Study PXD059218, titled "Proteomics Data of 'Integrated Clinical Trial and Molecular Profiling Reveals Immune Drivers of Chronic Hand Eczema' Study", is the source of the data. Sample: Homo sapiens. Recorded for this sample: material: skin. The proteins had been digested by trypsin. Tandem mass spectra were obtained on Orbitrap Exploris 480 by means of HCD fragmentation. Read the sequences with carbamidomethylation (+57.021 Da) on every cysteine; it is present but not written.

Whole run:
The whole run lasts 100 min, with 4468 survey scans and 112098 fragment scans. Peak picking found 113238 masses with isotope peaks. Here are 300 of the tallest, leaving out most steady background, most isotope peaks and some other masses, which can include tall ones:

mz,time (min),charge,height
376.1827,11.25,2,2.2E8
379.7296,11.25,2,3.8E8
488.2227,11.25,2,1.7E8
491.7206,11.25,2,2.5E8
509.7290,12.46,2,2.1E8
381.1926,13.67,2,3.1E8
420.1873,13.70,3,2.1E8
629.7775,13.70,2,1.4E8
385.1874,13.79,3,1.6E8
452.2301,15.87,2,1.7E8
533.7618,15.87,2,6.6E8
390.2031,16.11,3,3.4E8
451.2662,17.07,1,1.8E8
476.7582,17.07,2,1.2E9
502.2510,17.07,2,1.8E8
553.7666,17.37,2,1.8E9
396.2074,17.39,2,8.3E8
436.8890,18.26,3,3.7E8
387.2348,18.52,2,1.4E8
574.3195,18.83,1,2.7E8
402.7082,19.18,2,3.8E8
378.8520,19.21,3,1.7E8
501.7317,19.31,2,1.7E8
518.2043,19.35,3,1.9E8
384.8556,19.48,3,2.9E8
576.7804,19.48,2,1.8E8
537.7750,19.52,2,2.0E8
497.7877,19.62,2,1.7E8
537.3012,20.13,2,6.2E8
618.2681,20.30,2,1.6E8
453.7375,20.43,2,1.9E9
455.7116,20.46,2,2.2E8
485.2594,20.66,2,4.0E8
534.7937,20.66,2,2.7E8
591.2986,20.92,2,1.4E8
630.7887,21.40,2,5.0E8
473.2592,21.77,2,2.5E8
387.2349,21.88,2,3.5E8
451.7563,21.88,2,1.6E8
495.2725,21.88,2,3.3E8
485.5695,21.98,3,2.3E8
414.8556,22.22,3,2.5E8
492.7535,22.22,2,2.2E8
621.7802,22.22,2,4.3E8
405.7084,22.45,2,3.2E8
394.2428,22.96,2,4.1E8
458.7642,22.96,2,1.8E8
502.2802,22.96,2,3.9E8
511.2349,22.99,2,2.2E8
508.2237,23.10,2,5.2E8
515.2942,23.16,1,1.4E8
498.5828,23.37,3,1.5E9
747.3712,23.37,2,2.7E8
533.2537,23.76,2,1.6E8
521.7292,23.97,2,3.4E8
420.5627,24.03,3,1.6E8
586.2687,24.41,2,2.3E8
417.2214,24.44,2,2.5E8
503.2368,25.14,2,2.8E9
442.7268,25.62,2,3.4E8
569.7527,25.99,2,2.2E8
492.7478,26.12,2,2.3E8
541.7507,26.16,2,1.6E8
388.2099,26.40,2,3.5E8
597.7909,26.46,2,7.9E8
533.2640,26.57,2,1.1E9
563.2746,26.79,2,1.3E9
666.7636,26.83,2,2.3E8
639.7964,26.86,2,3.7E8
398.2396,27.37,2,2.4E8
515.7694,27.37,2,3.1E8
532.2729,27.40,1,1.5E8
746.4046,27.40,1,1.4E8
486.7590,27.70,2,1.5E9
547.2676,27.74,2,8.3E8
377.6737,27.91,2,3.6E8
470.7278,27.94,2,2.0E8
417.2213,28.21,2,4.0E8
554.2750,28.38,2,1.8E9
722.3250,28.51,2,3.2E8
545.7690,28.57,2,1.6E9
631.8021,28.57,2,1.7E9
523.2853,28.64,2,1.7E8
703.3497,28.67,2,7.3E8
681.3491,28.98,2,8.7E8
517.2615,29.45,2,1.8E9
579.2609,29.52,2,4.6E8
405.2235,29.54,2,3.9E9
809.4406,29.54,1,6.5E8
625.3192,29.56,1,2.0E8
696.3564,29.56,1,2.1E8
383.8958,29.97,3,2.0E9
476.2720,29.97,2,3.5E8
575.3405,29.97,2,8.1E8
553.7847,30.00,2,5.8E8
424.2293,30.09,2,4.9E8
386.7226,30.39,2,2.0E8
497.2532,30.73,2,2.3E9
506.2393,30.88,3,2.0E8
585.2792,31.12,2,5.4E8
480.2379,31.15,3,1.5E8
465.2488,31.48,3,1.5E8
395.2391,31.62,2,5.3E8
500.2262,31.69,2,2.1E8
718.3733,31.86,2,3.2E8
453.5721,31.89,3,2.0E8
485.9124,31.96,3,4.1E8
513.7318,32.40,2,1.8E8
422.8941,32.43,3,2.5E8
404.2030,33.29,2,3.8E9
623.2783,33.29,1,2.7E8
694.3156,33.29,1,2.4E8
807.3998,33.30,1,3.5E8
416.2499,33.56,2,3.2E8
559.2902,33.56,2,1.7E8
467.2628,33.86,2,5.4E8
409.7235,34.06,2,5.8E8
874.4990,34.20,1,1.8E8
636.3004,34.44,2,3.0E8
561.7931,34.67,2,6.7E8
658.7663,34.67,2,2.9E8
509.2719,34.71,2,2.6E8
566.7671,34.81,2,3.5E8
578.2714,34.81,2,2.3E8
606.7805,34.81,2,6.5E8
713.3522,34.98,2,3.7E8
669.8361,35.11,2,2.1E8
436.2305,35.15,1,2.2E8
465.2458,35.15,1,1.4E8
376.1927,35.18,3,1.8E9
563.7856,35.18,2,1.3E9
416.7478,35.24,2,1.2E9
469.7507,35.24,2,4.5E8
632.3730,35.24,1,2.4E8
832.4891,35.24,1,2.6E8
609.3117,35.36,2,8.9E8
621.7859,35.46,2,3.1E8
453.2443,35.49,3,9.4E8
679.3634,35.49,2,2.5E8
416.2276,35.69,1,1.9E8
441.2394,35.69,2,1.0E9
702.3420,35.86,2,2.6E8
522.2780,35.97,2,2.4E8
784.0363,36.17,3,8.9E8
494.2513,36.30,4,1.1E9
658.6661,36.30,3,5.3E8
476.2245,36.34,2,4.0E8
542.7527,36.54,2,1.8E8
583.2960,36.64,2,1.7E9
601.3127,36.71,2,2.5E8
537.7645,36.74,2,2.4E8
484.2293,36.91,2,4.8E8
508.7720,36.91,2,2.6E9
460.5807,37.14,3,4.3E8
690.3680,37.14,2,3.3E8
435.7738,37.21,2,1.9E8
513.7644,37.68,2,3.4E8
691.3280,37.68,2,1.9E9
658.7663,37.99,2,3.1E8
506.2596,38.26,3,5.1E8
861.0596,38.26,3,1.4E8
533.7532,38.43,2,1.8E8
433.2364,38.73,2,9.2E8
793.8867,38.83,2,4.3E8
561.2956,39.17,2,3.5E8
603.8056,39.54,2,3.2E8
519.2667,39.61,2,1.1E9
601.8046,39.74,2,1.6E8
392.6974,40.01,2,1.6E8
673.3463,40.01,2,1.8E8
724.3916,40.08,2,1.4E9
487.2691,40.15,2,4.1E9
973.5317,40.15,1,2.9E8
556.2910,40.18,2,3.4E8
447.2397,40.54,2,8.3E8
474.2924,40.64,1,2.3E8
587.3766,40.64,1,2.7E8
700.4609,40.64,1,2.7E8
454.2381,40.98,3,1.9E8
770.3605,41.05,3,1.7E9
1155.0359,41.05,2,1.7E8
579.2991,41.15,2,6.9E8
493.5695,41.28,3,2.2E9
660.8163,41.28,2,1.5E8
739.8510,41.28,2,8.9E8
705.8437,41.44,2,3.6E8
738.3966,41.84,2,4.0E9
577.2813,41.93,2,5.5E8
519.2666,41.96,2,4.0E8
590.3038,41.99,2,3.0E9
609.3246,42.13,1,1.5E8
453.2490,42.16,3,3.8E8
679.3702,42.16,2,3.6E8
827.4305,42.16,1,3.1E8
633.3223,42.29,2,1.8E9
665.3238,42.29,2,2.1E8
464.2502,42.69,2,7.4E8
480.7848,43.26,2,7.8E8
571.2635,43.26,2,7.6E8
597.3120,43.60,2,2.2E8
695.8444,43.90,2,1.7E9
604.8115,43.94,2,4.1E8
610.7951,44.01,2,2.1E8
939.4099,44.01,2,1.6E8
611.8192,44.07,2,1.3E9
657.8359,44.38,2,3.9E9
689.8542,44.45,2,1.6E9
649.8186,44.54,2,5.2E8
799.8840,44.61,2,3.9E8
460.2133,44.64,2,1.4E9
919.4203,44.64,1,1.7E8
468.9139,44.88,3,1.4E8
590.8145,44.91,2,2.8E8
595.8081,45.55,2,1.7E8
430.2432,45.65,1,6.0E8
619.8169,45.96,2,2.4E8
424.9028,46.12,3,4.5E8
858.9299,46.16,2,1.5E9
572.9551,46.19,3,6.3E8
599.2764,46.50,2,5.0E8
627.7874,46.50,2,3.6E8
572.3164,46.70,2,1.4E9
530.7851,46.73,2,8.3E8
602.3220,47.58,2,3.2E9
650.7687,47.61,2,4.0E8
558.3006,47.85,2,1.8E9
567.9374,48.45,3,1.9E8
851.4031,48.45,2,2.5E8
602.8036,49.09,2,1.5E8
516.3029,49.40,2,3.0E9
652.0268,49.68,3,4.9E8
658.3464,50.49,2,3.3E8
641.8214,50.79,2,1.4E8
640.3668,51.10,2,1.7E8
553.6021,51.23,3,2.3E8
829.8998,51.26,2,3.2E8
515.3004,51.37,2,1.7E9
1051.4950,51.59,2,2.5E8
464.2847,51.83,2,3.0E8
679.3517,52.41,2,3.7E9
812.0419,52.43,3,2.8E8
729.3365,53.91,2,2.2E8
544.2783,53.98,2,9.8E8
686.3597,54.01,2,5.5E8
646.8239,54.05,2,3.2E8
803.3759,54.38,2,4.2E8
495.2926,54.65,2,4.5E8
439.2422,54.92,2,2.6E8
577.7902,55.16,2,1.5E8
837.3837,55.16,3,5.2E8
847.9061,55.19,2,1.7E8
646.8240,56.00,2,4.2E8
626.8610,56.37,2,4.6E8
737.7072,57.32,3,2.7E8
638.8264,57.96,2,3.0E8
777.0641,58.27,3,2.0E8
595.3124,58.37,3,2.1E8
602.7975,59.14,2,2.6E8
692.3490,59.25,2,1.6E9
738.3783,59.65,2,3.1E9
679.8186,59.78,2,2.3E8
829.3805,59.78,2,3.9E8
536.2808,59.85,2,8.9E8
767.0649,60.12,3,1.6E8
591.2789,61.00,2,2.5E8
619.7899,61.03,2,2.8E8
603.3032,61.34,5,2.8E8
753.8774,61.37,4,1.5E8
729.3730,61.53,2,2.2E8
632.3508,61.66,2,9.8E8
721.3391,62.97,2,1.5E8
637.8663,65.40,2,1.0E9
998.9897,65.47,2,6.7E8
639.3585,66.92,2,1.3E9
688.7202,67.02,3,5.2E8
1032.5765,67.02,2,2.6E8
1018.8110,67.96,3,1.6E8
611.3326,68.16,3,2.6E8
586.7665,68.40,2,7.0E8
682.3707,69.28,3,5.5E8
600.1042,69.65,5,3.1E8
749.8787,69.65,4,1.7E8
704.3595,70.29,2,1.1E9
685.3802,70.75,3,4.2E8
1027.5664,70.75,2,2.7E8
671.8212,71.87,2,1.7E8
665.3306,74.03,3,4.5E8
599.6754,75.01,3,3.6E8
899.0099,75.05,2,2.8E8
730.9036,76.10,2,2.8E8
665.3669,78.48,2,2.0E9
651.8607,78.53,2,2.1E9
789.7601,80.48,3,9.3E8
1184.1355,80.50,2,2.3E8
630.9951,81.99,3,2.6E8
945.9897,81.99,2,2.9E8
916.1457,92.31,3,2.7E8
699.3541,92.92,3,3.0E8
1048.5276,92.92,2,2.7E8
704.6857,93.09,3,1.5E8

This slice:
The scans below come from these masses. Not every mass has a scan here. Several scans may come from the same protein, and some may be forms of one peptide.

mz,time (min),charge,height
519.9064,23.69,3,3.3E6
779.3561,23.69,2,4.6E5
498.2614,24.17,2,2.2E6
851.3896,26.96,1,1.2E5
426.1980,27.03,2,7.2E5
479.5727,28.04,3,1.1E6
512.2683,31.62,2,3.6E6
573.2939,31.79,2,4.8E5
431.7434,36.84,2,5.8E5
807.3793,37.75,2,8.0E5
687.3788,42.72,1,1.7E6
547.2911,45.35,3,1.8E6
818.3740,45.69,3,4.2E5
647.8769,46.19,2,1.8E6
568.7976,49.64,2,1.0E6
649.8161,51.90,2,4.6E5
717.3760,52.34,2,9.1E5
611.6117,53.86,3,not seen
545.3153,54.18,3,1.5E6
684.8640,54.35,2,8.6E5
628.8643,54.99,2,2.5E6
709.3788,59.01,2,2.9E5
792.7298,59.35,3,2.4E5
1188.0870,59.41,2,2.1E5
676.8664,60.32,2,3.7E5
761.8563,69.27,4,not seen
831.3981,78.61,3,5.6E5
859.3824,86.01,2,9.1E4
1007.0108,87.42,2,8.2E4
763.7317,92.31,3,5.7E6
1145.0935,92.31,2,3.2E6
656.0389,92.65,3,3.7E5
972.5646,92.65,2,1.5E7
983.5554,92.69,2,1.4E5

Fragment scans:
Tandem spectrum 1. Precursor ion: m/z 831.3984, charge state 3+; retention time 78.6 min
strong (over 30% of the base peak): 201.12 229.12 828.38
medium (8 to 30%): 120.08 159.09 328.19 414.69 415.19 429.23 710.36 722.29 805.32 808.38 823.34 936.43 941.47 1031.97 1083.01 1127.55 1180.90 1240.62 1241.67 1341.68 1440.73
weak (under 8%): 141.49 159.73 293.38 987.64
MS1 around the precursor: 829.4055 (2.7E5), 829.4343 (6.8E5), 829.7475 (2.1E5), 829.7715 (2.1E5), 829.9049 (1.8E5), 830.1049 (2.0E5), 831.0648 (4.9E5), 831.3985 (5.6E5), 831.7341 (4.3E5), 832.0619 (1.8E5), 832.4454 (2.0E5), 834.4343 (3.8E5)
Ranked matches:
- DLVTPSDCYVTLWLPTACSHR via the M+1 peak, probable, 90%
Protein: Cytosolic phospholipase A2 beta (PLA2G4B, P0C869)
Labelled peaks: 159.09: imm. W, 201.12: a2, 229.12: b2, 328.19: b3, 414.69: y7^2, 415.19: y7^2 M+1, 429.23: b4, 828.38: y7, 941.47: y8, 1031.97: y17^2, 1127.55: y9, 1240.62: y10, 1341.68: y11, 1440.73: y12

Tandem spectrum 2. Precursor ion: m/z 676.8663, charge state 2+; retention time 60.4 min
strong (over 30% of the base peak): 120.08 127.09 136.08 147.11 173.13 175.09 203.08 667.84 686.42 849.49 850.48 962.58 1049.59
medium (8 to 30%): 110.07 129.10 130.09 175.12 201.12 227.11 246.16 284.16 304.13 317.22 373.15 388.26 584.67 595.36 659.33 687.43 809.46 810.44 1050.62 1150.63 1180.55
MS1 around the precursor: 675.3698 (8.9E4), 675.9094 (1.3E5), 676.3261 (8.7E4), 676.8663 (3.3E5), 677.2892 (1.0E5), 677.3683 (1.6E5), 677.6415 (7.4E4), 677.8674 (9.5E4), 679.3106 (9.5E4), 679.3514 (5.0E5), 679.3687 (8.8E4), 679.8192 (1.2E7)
Ranked matches:
- AMTSLYGQLAGLK, confident, 99%
Protein: Cytosolic phospholipase A2 beta (PLA2G4B, P0C869)
Labelled peaks: 129.10: y1-H2O, 130.09: y1-NH3, 136.08: imm. Y, 147.11: y1, 173.13: internal-SL-CO, 175.09: a2, 201.12: internal-SL, 203.08: b2, 304.13: b3, 317.22: y3, 373.15: b4-H2O, 388.26: y4, 686.42: y7, 849.49: y8, 962.58: y9, 1049.59: y10, 1150.63: y11

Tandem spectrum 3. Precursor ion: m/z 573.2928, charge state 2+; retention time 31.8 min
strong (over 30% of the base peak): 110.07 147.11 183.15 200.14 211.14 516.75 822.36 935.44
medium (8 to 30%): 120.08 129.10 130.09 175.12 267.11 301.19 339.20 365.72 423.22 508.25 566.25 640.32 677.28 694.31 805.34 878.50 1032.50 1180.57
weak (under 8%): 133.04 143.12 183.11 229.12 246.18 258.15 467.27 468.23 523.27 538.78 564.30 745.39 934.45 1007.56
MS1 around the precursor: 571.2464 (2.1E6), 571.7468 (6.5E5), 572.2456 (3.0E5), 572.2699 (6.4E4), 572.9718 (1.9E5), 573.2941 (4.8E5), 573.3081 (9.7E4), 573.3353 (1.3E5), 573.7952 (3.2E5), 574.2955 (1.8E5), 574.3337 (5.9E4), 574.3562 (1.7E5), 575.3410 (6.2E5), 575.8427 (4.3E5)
Ranked matches:
- LPLQQCCVK, confident, 99%
Protein: Keratinocyte proline-rich protein (KPRP, Q5T749) (or a close relative)
Labelled peaks: 129.10: y1-H2O, 130.09: y1-NH3, 133.04: imm. C(cam), 147.11: y1, 183.15: a2, 211.14: b2, 246.18: y2, 339.20: internal-PLQ, 468.23: y7^2, 516.75: y8^2, 566.25: y4, 694.31: y5, 805.34: y6-NH3, 822.36: y6, 935.44: y7, 1032.50: y8

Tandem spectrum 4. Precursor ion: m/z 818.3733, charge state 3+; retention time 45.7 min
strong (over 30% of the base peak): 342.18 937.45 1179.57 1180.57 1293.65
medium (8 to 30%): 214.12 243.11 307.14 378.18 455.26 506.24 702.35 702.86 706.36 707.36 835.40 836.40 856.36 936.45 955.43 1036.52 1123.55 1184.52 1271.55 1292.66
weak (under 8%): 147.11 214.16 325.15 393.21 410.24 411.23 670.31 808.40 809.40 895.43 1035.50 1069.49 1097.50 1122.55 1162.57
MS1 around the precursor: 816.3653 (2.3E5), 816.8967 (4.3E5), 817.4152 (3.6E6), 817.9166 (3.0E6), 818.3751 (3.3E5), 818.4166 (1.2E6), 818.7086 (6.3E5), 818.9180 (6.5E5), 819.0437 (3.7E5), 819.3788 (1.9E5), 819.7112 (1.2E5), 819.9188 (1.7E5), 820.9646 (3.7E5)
Ranked matches:
- TPEEAAAGEVNLSSSDSPYHYTK, confident, 99%
Protein: Cytosolic phospholipase A2 beta (PLA2G4B, P0C869)
Labelled peaks: 147.11: y1, 393.21: y3-H2O, 411.23: y3, 670.31: b7, 808.40: y6, 809.40: y6 M+1, 856.36: b9, 895.43: y7, 955.43: b10, 1069.49: b11, 1097.50: y9, 1184.52: y10, 1271.55: y11
Likely interfering peptide: VNQIGSVTESIQACK (2+), giving 214.12: b2, 307.14: y2, 342.18: b3, 378.18: y3, 455.26: b4, 506.24: y4, 706.36: y6, 835.40: y7, 936.45: y8, 1122.55: y10, 1179.57: y11, 1292.66: y12

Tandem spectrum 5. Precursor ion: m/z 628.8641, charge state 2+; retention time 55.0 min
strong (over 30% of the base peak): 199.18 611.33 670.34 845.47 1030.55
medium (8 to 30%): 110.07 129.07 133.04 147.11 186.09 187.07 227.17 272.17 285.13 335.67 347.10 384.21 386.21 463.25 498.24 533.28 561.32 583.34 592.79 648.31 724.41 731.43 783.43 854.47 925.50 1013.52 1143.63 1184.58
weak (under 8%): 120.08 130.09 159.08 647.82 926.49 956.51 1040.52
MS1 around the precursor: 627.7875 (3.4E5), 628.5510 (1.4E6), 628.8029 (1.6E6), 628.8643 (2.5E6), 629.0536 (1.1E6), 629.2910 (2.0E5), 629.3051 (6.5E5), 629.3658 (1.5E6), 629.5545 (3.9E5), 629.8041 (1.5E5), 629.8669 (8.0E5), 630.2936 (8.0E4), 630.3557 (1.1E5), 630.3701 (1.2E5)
Ranked matches:
- ILGQNGISDLVK, confident, 99%
Protein: L-lactate dehydrogenase A chain (LDHA, P00338)
Labelled peaks: 130.09: y1-NH3, 147.11: y1, 186.09: internal-GQ, 199.18: a2, 227.17: b2, 561.32: y5, 731.43: y7, 783.43: b8, 845.47: y8, 956.51: y9-NH3, 1013.52: y10-NH3, 1030.55: y10, 1143.63: y11

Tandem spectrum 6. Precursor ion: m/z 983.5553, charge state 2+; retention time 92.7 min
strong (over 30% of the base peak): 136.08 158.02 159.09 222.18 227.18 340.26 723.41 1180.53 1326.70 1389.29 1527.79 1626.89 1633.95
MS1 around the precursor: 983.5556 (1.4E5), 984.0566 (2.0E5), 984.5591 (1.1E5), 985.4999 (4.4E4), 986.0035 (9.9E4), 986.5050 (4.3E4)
Ranked matches:
- LLIVSNPVDILTYVAWK + a sodium ion in place of a proton (+21.982 Da) (site open), possible, 40%
Protein: L-lactate dehydrogenase A chain (LDHA, P00338) (or a close relative), if the peptide is right
Labelled peaks: 136.08: imm. Y, 159.09: imm. W, 227.18: b2, 340.26: b3, 1326.70: y11, 1527.79: y13, 1626.89: y14, 1633.95: b15

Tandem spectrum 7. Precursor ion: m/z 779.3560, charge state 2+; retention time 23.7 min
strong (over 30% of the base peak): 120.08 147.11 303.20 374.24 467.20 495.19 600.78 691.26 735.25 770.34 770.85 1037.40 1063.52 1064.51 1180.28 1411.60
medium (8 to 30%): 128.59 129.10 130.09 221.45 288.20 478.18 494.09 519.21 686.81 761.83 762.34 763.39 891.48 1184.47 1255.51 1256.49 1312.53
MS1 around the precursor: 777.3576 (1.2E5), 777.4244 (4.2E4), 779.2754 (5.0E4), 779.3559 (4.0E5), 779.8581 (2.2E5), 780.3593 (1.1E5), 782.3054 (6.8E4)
Ranked matches:
- GQDGHGDQGNAFAGVK, confident, 99%
Protein: Keratinocyte proline-rich protein (KPRP, Q5T749) (or a close relative)
Labelled peaks: 120.08: imm. F, 129.10: y1-H2O, 130.09: y1-NH3, 147.11: y1, 303.20: y3, 374.24: y4, 467.20: a5, 495.19: b5, 519.21: b11^2, 600.78: y12^2, 686.81: y14^2, 770.34: p-H2O^2, 770.85: p-NH3^2, 891.48: y9, 1037.40: b11, 1063.52: y11, 1184.47: b12, 1255.51: b13, 1312.53: b14, 1411.60: b15

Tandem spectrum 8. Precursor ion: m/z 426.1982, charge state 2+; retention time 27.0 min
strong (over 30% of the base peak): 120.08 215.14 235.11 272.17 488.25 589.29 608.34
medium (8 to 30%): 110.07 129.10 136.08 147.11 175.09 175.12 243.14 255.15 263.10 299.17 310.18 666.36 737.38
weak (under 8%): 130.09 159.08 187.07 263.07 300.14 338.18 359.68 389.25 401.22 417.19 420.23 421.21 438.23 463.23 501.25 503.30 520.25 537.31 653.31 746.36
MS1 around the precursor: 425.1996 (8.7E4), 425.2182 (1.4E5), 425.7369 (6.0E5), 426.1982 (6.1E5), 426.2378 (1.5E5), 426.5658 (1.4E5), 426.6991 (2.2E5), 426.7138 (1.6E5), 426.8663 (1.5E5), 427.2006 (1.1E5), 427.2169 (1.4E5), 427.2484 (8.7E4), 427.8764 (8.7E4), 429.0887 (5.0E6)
Ranked matches:
- DFTSEPR, confident, 99%
Protein: Eukaryotic translation initiation factor 2 subunit 3 (EIF2S3, P41091) (or a close relative)
Labelled peaks: 120.08: imm. F, 175.12: y1, 235.11: a2, 255.15: y2-NH3, 263.10: b2, 272.17: y2, 359.68: y6-H2O^2, 401.22: y3, 417.19: p-H2O^2, 488.25: y4, 589.29: y5

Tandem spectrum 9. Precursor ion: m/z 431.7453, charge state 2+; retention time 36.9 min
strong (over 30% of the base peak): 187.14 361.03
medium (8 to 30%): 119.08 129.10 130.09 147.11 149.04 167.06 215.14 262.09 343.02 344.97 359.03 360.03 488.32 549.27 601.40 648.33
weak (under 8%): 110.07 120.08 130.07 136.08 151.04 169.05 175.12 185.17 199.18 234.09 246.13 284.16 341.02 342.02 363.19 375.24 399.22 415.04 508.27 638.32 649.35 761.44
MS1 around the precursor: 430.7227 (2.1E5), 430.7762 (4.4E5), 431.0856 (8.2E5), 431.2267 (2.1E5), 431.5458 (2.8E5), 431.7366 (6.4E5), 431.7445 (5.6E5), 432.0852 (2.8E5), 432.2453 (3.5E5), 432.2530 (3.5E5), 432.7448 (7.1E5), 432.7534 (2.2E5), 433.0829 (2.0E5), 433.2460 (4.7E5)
Ranked matches:
- TCLLTVR, probable, 90%
Protein: Cytosolic phospholipase A2 beta (PLA2G4B, P0C869)
Labelled peaks: 175.12: y1, 234.09: a2, 262.09: b2, 375.24: y3, 488.32: y4, 601.40: y5, 761.44: y6

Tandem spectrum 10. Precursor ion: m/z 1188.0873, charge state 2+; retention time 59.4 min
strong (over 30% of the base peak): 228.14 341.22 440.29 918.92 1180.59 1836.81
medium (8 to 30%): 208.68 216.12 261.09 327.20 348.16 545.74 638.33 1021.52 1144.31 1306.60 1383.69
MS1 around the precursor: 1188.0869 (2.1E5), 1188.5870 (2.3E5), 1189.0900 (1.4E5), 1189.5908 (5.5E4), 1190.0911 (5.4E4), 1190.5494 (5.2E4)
Ranked matches:
- VQLVVPGSCEGPQEASVGTGTFR, possible, 60%
Protein: Cytosolic phospholipase A2 beta (PLA2G4B, P0C869), if the peptide is right
Labelled peaks: 228.14: b2, 341.22: b3, 440.29: b4, 638.33: y6, 918.92: y18^2, 1836.81: y18

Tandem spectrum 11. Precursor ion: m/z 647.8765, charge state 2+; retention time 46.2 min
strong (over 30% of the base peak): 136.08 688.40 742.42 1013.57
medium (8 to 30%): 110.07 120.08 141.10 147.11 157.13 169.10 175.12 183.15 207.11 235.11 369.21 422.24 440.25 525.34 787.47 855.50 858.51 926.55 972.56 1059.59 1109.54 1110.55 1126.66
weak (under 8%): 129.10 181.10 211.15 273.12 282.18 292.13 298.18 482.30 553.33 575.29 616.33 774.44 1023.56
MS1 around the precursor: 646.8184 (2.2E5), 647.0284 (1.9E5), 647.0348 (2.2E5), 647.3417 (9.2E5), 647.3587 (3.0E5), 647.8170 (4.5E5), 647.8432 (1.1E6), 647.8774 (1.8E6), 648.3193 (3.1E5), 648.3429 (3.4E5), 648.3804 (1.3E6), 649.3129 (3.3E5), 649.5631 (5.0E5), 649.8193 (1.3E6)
Ranked matches:
- APLSALPSGQVVR, confident, 99%
Protein: Cytosolic phospholipase A2 beta (PLA2G4B, P0C869)
Labelled peaks: 141.10: a2, 169.10: b2, 175.12: y1, 183.15: internal-PL-CO, 211.15: internal-PL, 273.12: internal-SGQ, 282.18: b3, 298.18: internal-PLS, 369.21: b4, 422.24: b5-H2O, 440.25: b5, 482.30: internal-PLSAL, 525.34: a6, 553.33: b6, 742.42: y7, 855.50: y8, 926.55: y9, 1013.57: y10, 1126.66: y11

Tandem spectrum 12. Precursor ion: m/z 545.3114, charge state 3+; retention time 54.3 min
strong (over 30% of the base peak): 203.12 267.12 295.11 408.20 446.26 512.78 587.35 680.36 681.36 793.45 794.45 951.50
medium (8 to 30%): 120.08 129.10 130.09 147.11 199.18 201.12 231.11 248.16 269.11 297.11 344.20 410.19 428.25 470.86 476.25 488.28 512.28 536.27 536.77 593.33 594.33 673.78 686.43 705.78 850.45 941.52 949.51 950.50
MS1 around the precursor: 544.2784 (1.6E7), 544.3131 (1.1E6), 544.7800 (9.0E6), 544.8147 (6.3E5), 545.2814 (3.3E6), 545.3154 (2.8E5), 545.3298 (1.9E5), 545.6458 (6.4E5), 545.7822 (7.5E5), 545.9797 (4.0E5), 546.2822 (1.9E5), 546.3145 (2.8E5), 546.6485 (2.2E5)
Ranked matches: unidentified
A peptide near this m/z would explain some peaks: M[+15.9949]FLSFPTTK (2+), giving 147.11: y1, 248.16: y2, 295.11: b2, 408.20: b3, 446.26: y4, 593.33: y5, 680.36: y6, 793.45: y7

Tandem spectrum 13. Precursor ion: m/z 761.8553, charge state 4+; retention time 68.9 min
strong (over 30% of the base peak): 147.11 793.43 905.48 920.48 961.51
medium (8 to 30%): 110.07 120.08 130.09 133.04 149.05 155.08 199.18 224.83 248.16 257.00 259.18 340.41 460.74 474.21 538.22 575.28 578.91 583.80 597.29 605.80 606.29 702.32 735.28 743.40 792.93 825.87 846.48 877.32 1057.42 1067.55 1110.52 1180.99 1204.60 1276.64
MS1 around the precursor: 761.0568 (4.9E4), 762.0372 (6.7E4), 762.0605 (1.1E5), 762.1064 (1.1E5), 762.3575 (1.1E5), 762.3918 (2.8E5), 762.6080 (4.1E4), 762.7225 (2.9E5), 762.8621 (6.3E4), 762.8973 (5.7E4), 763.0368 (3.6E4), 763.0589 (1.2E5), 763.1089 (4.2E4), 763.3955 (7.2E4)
Ranked matches:
- ECHTFSDPTCPGAPAVLHFPLVSDSFR, probable, 90%
Protein: Cytosolic phospholipase A2 beta (PLA2G4B, P0C869)
Labelled peaks: 110.07: imm. H, 120.08: imm. F, 133.04: imm. C(cam), 460.74: y8^2, 538.22: b9^2, 792.93: y14^2, 793.43: y14^2 M+1, 877.32: b7, 905.48: y17^2, 920.48: y8, 1057.42: b9-H2O, 1067.55: y9, 1204.60: y10

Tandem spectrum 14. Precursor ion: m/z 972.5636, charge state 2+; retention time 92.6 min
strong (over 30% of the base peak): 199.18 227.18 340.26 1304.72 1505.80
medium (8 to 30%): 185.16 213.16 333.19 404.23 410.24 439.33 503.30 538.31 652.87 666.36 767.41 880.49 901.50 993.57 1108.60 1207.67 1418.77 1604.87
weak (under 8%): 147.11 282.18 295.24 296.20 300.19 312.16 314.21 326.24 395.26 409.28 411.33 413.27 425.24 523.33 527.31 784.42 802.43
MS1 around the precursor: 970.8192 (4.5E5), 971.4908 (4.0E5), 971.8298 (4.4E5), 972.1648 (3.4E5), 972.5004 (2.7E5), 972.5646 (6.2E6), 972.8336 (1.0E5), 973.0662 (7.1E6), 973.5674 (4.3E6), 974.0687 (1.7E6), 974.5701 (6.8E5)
Ranked matches:
- LLIVSNPVDILTYVAWK, probable, 90%
- LIIVSNPVDILTYVAWK, unlikely, 5%
I/L variants: identical fragment masses.
Protein: L-lactate dehydrogenase A chain (LDHA, P00338) (or a close relative)
Labelled peaks (first sequence): 147.11: y1, 185.16: internal-IV-CO, 199.18: a2, 213.16: internal-IV, 227.18: b2, 282.18: internal-IVS-H2O, 300.19: internal-IVS, 312.16: internal-PVD, 326.24: internal-LIV, 333.19: y2, 340.26: b3, 404.23: y3, 411.33: a4, 413.27: internal-LIVS, 425.24: internal-PVDI, 439.33: b4, 503.30: y4, 652.87: y11^2, 666.36: y5, 767.41: y6, 880.49: y7, 993.57: y8, 1108.60: y9, 1207.67: y10, 1304.72: y11, 1418.77: y12, 1505.80: y13, 1604.87: y14

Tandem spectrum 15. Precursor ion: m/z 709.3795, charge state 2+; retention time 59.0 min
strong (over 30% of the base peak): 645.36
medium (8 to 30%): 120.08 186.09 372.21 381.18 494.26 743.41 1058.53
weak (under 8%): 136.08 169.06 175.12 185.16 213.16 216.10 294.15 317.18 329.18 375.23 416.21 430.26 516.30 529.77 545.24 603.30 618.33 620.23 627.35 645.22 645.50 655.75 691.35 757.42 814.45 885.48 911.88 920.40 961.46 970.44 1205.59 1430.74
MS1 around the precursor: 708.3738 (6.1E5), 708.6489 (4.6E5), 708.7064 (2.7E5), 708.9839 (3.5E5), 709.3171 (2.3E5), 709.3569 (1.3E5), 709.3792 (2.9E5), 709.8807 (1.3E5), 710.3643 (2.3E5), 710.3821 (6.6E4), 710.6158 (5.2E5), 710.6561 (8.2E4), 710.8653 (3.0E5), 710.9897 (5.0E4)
Ranked matches:
- LVFPTSQEPLMR, probable, 90%
Protein: Cytosolic phospholipase A2 beta (PLA2G4B, P0C869)
Labelled peaks: 120.08: imm. F, 175.12: y1, 185.16: a2, 213.16: b2, 216.10: internal-SQ, 516.30: y4, 529.77: y9^2, 603.30: y10^2, 627.35: b6-H2O, 645.36: b6, 1058.53: y9, 1205.59: y10

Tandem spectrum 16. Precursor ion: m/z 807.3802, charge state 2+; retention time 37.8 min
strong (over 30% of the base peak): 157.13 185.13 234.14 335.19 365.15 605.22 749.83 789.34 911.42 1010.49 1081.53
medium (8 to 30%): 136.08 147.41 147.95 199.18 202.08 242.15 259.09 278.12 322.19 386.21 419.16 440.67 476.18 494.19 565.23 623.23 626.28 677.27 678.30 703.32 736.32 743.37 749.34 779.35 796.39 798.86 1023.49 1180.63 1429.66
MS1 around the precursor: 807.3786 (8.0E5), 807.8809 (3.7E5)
Ranked matches:
- ALGSGM[+15.9949]AVDCSTLTSK, confident, 99%
Protein: Tumor-associated calcium signal transducer 2 (TACSTD2, P09758)
Labelled peaks: 157.13: a2, 185.13: b2, 202.08: internal-GSG, 234.14: y2, 242.15: b3, 335.19: y3, 386.21: b5, 678.30: y13-NH3^2, 796.39: y7, 911.42: y8, 1010.49: y9, 1081.53: y10, 1429.66: y14

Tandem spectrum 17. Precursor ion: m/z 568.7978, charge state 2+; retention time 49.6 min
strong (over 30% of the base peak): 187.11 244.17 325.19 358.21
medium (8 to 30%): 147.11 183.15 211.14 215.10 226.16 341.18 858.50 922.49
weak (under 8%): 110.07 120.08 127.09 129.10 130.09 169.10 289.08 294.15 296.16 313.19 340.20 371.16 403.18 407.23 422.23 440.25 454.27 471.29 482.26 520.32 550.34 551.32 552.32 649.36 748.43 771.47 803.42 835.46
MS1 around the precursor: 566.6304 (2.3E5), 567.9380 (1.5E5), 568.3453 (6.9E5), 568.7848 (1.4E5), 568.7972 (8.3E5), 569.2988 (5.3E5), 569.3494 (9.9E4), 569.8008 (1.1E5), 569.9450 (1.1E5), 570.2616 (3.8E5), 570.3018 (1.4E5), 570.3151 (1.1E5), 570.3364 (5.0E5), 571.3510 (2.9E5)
Ranked matches:
- DVSSVELLM[+15.9949]K, confident, 99%
Protein: Spectrin beta chain, erythrocytic (SPTB, P11277)
Labelled peaks: 129.10: y1-H2O, 130.09: y1-NH3, 147.11: y1, 187.11: a2, 215.10: b2, 294.15: y2, 325.19: y5^2, 371.16: b4-H2O, 403.18: internal-SSVE, 407.23: y3, 520.32: y4, 649.36: y5, 748.43: y6, 835.46: y7, 858.50: y8-CH4SO, 922.49: y8

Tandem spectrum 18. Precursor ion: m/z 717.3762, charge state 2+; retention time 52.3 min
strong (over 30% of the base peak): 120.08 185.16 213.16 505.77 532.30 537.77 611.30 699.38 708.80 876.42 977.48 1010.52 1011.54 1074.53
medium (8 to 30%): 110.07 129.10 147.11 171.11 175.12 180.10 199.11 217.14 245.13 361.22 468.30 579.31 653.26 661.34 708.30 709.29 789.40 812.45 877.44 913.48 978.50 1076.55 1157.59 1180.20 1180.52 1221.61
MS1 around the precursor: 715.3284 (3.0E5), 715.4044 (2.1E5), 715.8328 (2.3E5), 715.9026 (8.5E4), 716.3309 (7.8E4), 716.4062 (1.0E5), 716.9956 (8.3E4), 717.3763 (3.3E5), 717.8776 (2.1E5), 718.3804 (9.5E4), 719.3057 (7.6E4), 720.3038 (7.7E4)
Against scan 15, this peptide measures about 15.99 Da heavier. Shared peaks include that scan's b2 and y1. Shifted by that mass, divided by the ion's charge: scan 15's y4 to 532.30, y9 to 1074.53, y9^2 to 537.77, y10^2 to 611.30.
Ranked matches:
- LVFPTSQEPLM[+15.9949]R, confident, 99%
Protein: Cytosolic phospholipase A2 beta (PLA2G4B, P0C869)
Labelled peaks: 120.08: imm. F, 171.11: internal-PT-CO, 175.12: y1, 185.16: a2, 199.11: internal-PT, 213.16: b2, 217.14: internal-FP-CO, 245.13: internal-FP, 468.30: y4-CH4SO, 532.30: y4, 537.77: y9^2, 579.31: y10-CH4SO^2, 611.30: y10^2, 661.34: y5, 789.40: y6, 876.42: y7, 913.48: y8-CH4SO, 977.48: y8, 1074.53: y9, 1221.61: y10

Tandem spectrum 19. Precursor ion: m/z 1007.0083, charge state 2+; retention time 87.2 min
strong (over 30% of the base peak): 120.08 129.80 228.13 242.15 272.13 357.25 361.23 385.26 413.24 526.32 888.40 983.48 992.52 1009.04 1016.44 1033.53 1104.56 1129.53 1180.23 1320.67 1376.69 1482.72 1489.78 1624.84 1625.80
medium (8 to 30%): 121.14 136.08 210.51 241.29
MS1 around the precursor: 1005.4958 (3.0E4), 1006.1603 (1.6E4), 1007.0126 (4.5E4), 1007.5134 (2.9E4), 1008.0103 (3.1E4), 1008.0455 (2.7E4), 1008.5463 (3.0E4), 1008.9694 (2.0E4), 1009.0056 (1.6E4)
Ranked matches:
- ALGFPEGLVIQAYFACEK, likely, 70%
Protein: UV excision repair protein RAD23 homolog B (RAD23B, P54727), if the peptide is right
Labelled peaks: 120.08: imm. F, 136.08: imm. Y, 242.15: b3, 888.40: y7, 1016.44: y8, 1129.53: y9, 1489.78: b14-NH3, 1624.84: y14

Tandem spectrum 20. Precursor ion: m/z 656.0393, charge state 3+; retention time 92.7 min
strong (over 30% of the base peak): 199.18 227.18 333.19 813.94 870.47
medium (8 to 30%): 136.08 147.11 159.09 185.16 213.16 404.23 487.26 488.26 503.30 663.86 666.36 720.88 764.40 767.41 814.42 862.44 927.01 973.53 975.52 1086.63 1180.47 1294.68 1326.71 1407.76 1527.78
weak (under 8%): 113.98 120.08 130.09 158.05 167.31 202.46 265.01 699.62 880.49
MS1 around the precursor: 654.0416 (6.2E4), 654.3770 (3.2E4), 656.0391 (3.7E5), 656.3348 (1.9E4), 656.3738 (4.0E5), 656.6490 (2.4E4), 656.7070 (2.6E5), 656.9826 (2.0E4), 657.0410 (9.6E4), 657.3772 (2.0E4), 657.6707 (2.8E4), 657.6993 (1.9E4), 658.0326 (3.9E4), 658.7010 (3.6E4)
Compared with scan 14, the neutral mass is about 21.98 Da heavier. Recurring here: scan 14's b2, y1, y2, y3, y4, y5, y6 and y7. Moved by the same mass, divided by the ion's charge: scan 14's y11 to 1326.71, y11^2 to 663.86, y13 to 1527.78.
Ranked matches:
- LLIVSNPVDILTYVAWK + a sodium ion in place of a proton (+21.982 Da) (site open), probable, 90%
Protein: L-lactate dehydrogenase A chain (LDHA, P00338) (or a close relative)
Labelled peaks: 130.09: y1-NH3, 136.08: imm. Y, 147.11: y1, 159.09: imm. W, 185.16: internal-IV-CO, 199.18: a2, 213.16: internal-IV, 227.18: b2, 333.19: y2, 404.23: y3, 503.30: y4, 663.86: y11^2, 666.36: y5, 720.88: y12^2, 764.40: y13^2, 767.41: y6, 813.94: y14^2, 870.47: y15^2, 880.49: y7, 927.01: y16^2, 973.53: b9, 1086.63: b10, 1326.71: y11, 1527.78: y13

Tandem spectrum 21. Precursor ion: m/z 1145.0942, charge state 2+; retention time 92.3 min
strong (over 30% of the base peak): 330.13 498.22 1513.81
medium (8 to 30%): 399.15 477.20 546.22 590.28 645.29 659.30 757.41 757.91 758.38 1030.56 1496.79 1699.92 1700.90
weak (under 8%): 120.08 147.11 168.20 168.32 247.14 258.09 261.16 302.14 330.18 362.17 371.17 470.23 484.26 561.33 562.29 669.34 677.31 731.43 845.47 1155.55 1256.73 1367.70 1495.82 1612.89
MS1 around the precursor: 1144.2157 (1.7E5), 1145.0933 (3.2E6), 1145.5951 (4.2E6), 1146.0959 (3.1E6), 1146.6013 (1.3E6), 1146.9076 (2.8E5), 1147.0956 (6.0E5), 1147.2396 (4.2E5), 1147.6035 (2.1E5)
Relative to scan 5, this peptide measures about 1032.46 Da heavier. Shared peaks include that scan's y1, y5, y7, y8 and y10.
Ranked matches:
- DDVFLSVPCILGQNGISDLVK, confident, 99%
Protein: L-lactate dehydrogenase A chain (LDHA, P00338)
Labelled peaks: 120.08: imm. F, 147.11: y1, 247.14: internal-VF, 258.09: internal-PC, 261.16: internal-FL, 302.14: a3, 330.13: b3, 362.17: internal-DVF, 371.17: internal-PCI, 477.20: b4, 484.26: internal-PCIL, 561.33: y5, 562.29: a5, 590.28: b5, 659.30: b6-H2O, 669.34: internal-PCILGQ, 677.31: b6, 731.43: y7, 757.41: y14^2, 757.91: y14^2 M+1, 758.38: b7-H2O, 845.47: y8, 1030.56: y10, 1256.73: y12, 1496.79: y14-NH3, 1513.81: y14, 1612.89: y15, 1699.92: y16

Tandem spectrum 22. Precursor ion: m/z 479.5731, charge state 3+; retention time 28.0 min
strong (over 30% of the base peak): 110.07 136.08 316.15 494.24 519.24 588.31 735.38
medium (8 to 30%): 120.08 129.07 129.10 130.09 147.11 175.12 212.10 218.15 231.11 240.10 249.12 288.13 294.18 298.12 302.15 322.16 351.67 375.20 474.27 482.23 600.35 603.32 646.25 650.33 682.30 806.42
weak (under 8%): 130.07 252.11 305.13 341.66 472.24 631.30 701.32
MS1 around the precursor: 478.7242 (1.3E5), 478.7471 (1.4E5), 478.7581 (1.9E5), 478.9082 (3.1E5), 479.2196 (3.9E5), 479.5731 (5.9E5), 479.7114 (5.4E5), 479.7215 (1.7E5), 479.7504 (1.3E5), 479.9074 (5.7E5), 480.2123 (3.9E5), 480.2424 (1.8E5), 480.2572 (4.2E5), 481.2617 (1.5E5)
Ranked matches:
- HNLEHAFNVAER, confident, 99%
Protein: Spectrin beta chain, erythrocytic (SPTB, P11277)
Labelled peaks: 110.07: imm. H, 120.08: imm. F, 175.12: y1, 252.11: b2, 316.15: b5^2, 351.67: b6^2, 375.20: y3, 472.24: y8^2, 474.27: y4, 482.23: b8^2, 494.24: b4, 588.31: y5, 631.30: b5, 650.33: y11^2, 735.38: y6, 806.42: y7

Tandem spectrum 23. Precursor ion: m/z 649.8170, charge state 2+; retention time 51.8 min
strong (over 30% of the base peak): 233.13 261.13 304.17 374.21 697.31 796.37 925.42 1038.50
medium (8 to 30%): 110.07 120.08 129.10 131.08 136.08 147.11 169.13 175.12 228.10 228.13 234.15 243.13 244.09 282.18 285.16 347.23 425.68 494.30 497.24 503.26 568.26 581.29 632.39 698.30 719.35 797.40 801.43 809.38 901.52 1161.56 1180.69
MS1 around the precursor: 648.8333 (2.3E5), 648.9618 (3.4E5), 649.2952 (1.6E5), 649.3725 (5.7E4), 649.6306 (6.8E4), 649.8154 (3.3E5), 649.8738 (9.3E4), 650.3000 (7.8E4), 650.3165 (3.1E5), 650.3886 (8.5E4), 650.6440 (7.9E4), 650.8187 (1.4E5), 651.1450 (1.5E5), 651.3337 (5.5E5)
Ranked matches:
- M[+15.9949]LLEVCQFSR, confident, 98%
Protein: Spectrin beta chain, erythrocytic (SPTB, P11277)
Labelled peaks: 120.08: imm. F, 175.12: y1, 233.13: a2, 243.13: internal-LE, 261.13: b2, 374.21: b3, 503.26: b4, 697.31: y5, 796.37: y6, 925.42: y7, 1038.50: y8

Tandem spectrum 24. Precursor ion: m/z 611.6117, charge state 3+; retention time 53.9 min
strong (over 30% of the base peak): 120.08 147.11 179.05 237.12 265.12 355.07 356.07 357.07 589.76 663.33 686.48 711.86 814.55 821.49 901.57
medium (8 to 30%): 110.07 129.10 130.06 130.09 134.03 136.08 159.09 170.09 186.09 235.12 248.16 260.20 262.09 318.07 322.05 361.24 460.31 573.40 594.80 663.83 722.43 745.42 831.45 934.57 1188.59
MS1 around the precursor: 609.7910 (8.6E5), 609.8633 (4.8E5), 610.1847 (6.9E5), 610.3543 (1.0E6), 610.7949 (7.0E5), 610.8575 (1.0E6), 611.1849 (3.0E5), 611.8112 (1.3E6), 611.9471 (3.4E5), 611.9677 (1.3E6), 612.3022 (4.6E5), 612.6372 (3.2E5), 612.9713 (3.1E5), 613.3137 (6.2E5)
Ranked matches:
- FHCPACWEQELSIR, possible, 60%
Protein: Cytosolic phospholipase A2 beta (PLA2G4B, P0C869), if the peptide is right
Labelled peaks: 110.07: imm. H, 120.08: imm. F, 159.09: imm. W, 745.42: y6

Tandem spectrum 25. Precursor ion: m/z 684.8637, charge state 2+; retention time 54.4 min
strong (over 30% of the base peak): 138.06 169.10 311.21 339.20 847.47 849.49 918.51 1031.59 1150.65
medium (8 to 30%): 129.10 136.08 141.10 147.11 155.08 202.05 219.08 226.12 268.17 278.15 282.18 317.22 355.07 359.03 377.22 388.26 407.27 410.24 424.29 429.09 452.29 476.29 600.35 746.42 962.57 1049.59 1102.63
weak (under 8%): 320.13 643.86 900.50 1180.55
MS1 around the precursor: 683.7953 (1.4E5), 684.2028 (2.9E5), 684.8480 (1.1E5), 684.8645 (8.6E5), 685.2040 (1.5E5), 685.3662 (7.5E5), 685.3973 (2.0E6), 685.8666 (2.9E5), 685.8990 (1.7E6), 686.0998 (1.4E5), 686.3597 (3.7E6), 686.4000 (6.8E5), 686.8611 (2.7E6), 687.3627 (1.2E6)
Compared with scan 2, this peptide measures about 15.99 Da heavier. Shared peaks include that scan's y1, y3, y4, y8 and y9. Moved by the same mass: scan 2's b2 to 219.08, b3 to 320.13.
Ranked matches:
- AM[+15.9949]TSLYGQLAGLK, confident, 99%
Protein: Cytosolic phospholipase A2 beta (PLA2G4B, P0C869)
Labelled peaks: 129.10: y1-H2O, 136.08: imm. Y, 147.11: y1, 155.08: b2-CH4SO, 219.08: b2, 317.22: y3, 320.13: b3, 388.26: y4, 849.49: y8, 962.57: y9, 1031.59: y10-H2O, 1150.65: y11
Likely interfering peptide: LGPALATGNVVVMK (2+), giving 268.17: b3, 278.15: y2, 339.20: b4, 377.22: y3, 452.29: b5, 476.29: y4, 746.42: y7, 847.47: y8, 918.51: y9, 1102.63: y11

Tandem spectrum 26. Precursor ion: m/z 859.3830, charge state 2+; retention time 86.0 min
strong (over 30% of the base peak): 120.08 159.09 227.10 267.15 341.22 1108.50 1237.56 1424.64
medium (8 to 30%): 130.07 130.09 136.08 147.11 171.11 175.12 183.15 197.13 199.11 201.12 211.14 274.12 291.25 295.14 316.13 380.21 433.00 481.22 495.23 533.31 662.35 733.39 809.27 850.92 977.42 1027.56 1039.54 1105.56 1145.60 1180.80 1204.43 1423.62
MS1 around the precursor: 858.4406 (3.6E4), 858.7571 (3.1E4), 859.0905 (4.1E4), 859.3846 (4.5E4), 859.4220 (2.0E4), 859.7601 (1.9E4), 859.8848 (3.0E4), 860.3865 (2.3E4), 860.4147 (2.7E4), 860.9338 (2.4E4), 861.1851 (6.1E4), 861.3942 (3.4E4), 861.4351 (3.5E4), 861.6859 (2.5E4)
Ranked matches:
- FFWEMDEAESWIK, confident, 99%
Protein: Spectrin beta chain, erythrocytic (SPTB, P11277)
Labelled peaks: 120.08: imm. F, 130.09: y1-NH3, 147.11: y1, 159.09: imm. W, 267.15: a2, 295.14: b2, 316.13: internal-WE, 481.22: b3, 533.31: y4, 662.35: y5, 733.39: y6, 1108.50: y9, 1237.56: y10, 1423.62: y11

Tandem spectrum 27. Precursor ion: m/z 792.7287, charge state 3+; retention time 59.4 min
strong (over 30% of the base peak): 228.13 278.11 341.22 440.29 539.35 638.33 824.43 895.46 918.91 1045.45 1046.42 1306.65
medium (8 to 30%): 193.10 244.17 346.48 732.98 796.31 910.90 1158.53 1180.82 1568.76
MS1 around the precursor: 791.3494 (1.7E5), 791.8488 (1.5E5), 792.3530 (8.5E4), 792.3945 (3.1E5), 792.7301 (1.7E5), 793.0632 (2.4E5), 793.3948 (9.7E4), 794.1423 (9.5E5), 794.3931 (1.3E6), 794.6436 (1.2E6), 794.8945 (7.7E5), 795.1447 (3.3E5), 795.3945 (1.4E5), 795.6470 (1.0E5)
Ranked matches:
- VQLVVPGSCEGPQEASVGTGTFR via the M+1 peak, probable, 90%
Protein: Cytosolic phospholipase A2 beta (PLA2G4B, P0C869)
Labelled peaks: 228.13: b2, 341.22: b3, 440.29: b4, 539.35: b5, 638.33: y6, 824.43: y8, 895.46: y9, 918.91: y18^2, 1306.65: y13

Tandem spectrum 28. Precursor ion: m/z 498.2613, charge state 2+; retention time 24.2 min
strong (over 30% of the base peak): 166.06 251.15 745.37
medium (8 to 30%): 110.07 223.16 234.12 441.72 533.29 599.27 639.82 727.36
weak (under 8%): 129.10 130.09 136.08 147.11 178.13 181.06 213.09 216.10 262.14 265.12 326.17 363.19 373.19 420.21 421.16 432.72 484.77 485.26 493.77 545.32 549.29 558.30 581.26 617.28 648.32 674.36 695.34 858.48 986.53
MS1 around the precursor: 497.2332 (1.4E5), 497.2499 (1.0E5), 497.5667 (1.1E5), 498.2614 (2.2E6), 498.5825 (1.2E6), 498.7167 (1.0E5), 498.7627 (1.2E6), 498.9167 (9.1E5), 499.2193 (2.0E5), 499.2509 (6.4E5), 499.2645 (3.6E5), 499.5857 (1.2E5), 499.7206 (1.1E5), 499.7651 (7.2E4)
Ranked matches:
- LHPDLGTDK, confident, 99%
Protein: L-lactate dehydrogenase A chain (LDHA, P00338)
Labelled peaks: 110.07: imm. H, 129.10: y1-H2O, 130.09: y1-NH3, 147.11: y1, 213.09: internal-PD, 223.16: a2, 251.15: b2, 262.14: y2, 326.17: internal-PDL, 363.19: y3, 373.19: y7^2, 420.21: y4, 432.72: y8-H2O^2, 441.72: y8^2, 533.29: y5, 599.27: internal-PDLGTD, 648.32: y6, 727.36: y7-H2O, 745.37: y7

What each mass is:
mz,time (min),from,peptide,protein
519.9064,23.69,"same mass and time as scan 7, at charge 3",GQDGHGDQGNAFAGVK,KPRP (or a close relative)
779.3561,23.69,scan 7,GQDGHGDQGNAFAGVK,KPRP (or a close relative)
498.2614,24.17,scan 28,LHPDLGTDK,LDHA
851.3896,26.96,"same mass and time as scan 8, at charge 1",DFTSEPR,EIF2S3 (or a close relative)
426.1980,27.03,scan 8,DFTSEPR,EIF2S3 (or a close relative)
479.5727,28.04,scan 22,HNLEHAFNVAER,SPTB
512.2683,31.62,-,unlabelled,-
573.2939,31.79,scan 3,LPLQQCCVK,KPRP (or a close relative)
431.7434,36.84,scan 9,TCLLTVR,PLA2G4B
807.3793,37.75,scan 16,ALGSGM[+15.9949]AVDCSTLTSK,TACSTD2
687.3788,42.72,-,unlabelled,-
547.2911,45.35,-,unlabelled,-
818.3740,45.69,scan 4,TPEEAAAGEVNLSSSDSPYHYTK,PLA2G4B
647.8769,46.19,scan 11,APLSALPSGQVVR,PLA2G4B
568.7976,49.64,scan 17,DVSSVELLM[+15.9949]K,SPTB
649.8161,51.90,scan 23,M[+15.9949]LLEVCQFSR,SPTB
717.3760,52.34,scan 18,LVFPTSQEPLM[+15.9949]R,PLA2G4B
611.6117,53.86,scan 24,FHCPACWEQELSIR (uncertain),"PLA2G4B, if the peptide is right"
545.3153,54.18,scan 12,unlabelled,-
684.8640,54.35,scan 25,AM[+15.9949]TSLYGQLAGLK,PLA2G4B
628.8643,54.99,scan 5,ILGQNGISDLVK,LDHA
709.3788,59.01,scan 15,LVFPTSQEPLMR,PLA2G4B
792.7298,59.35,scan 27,VQLVVPGSCEGPQEASVGTGTFR via the M+1 peak,PLA2G4B
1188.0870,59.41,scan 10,VQLVVPGSCEGPQEASVGTGTFR (uncertain),"PLA2G4B, if the peptide is right"
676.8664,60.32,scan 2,AMTSLYGQLAGLK,PLA2G4B
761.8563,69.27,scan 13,ECHTFSDPTCPGAPAVLHFPLVSDSFR,PLA2G4B
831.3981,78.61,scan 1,DLVTPSDCYVTLWLPTACSHR via the M+1 peak,PLA2G4B
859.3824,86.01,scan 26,FFWEMDEAESWIK,SPTB
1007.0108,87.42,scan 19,ALGFPEGLVIQAYFACEK (uncertain),"RAD23B, if the peptide is right"
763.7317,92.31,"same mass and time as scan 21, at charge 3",DDVFLSVPCILGQNGISDLVK,LDHA
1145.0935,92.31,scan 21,DDVFLSVPCILGQNGISDLVK,LDHA
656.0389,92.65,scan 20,LLIVSNPVDILTYVAWK with a sodium ion in place of a proton (+21.982 Da) (unlocalised),LDHA (or a close relative)
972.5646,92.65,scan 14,LLIVSNPVDILTYVAWK,LDHA (or a close relative)
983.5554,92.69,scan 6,LLIVSNPVDILTYVAWK with a sodium ion in place of a proton (+21.982 Da); the site is not settled (only a guess),"LDHA (or a close relative), if the peptide is right"

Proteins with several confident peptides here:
- Scans 1, 2, 4, 9, 11, 13, 15, 18, 25 and 27: 8 peptides of Cytosolic phospholipase A2 beta (PLA2G4B, P0C869). These scans cover residues 9-15, 26-46, 169-191, 216-240, 308-320, 680-706 and 716-738 of its 781 residues. Scans 10 and 24 may belong here too.
- Scans 3 and 7: 2 peptides of Keratinocyte proline-rich protein (KPRP, Q5T749). These scans cover residues 11-19 and 556-571 of its 579 residues.
- Scans 5, 14, 20, 21 and 28: 4 peptides of L-lactate dehydrogenase A chain (LDHA, P00338). These scans cover residues 133-149, 214-222 and 285-305 of its 332 residues. 1 of the peptides could also come from a close relative. Scan 6 may belong here too.
- Scans 17, 22, 23 and 26: 4 peptides of Spectrin beta chain, erythrocytic (SPTB, P11277). These scans cover residues 232-243, 642-654, 1934-1943 and 2007-2016 of its 2137 residues.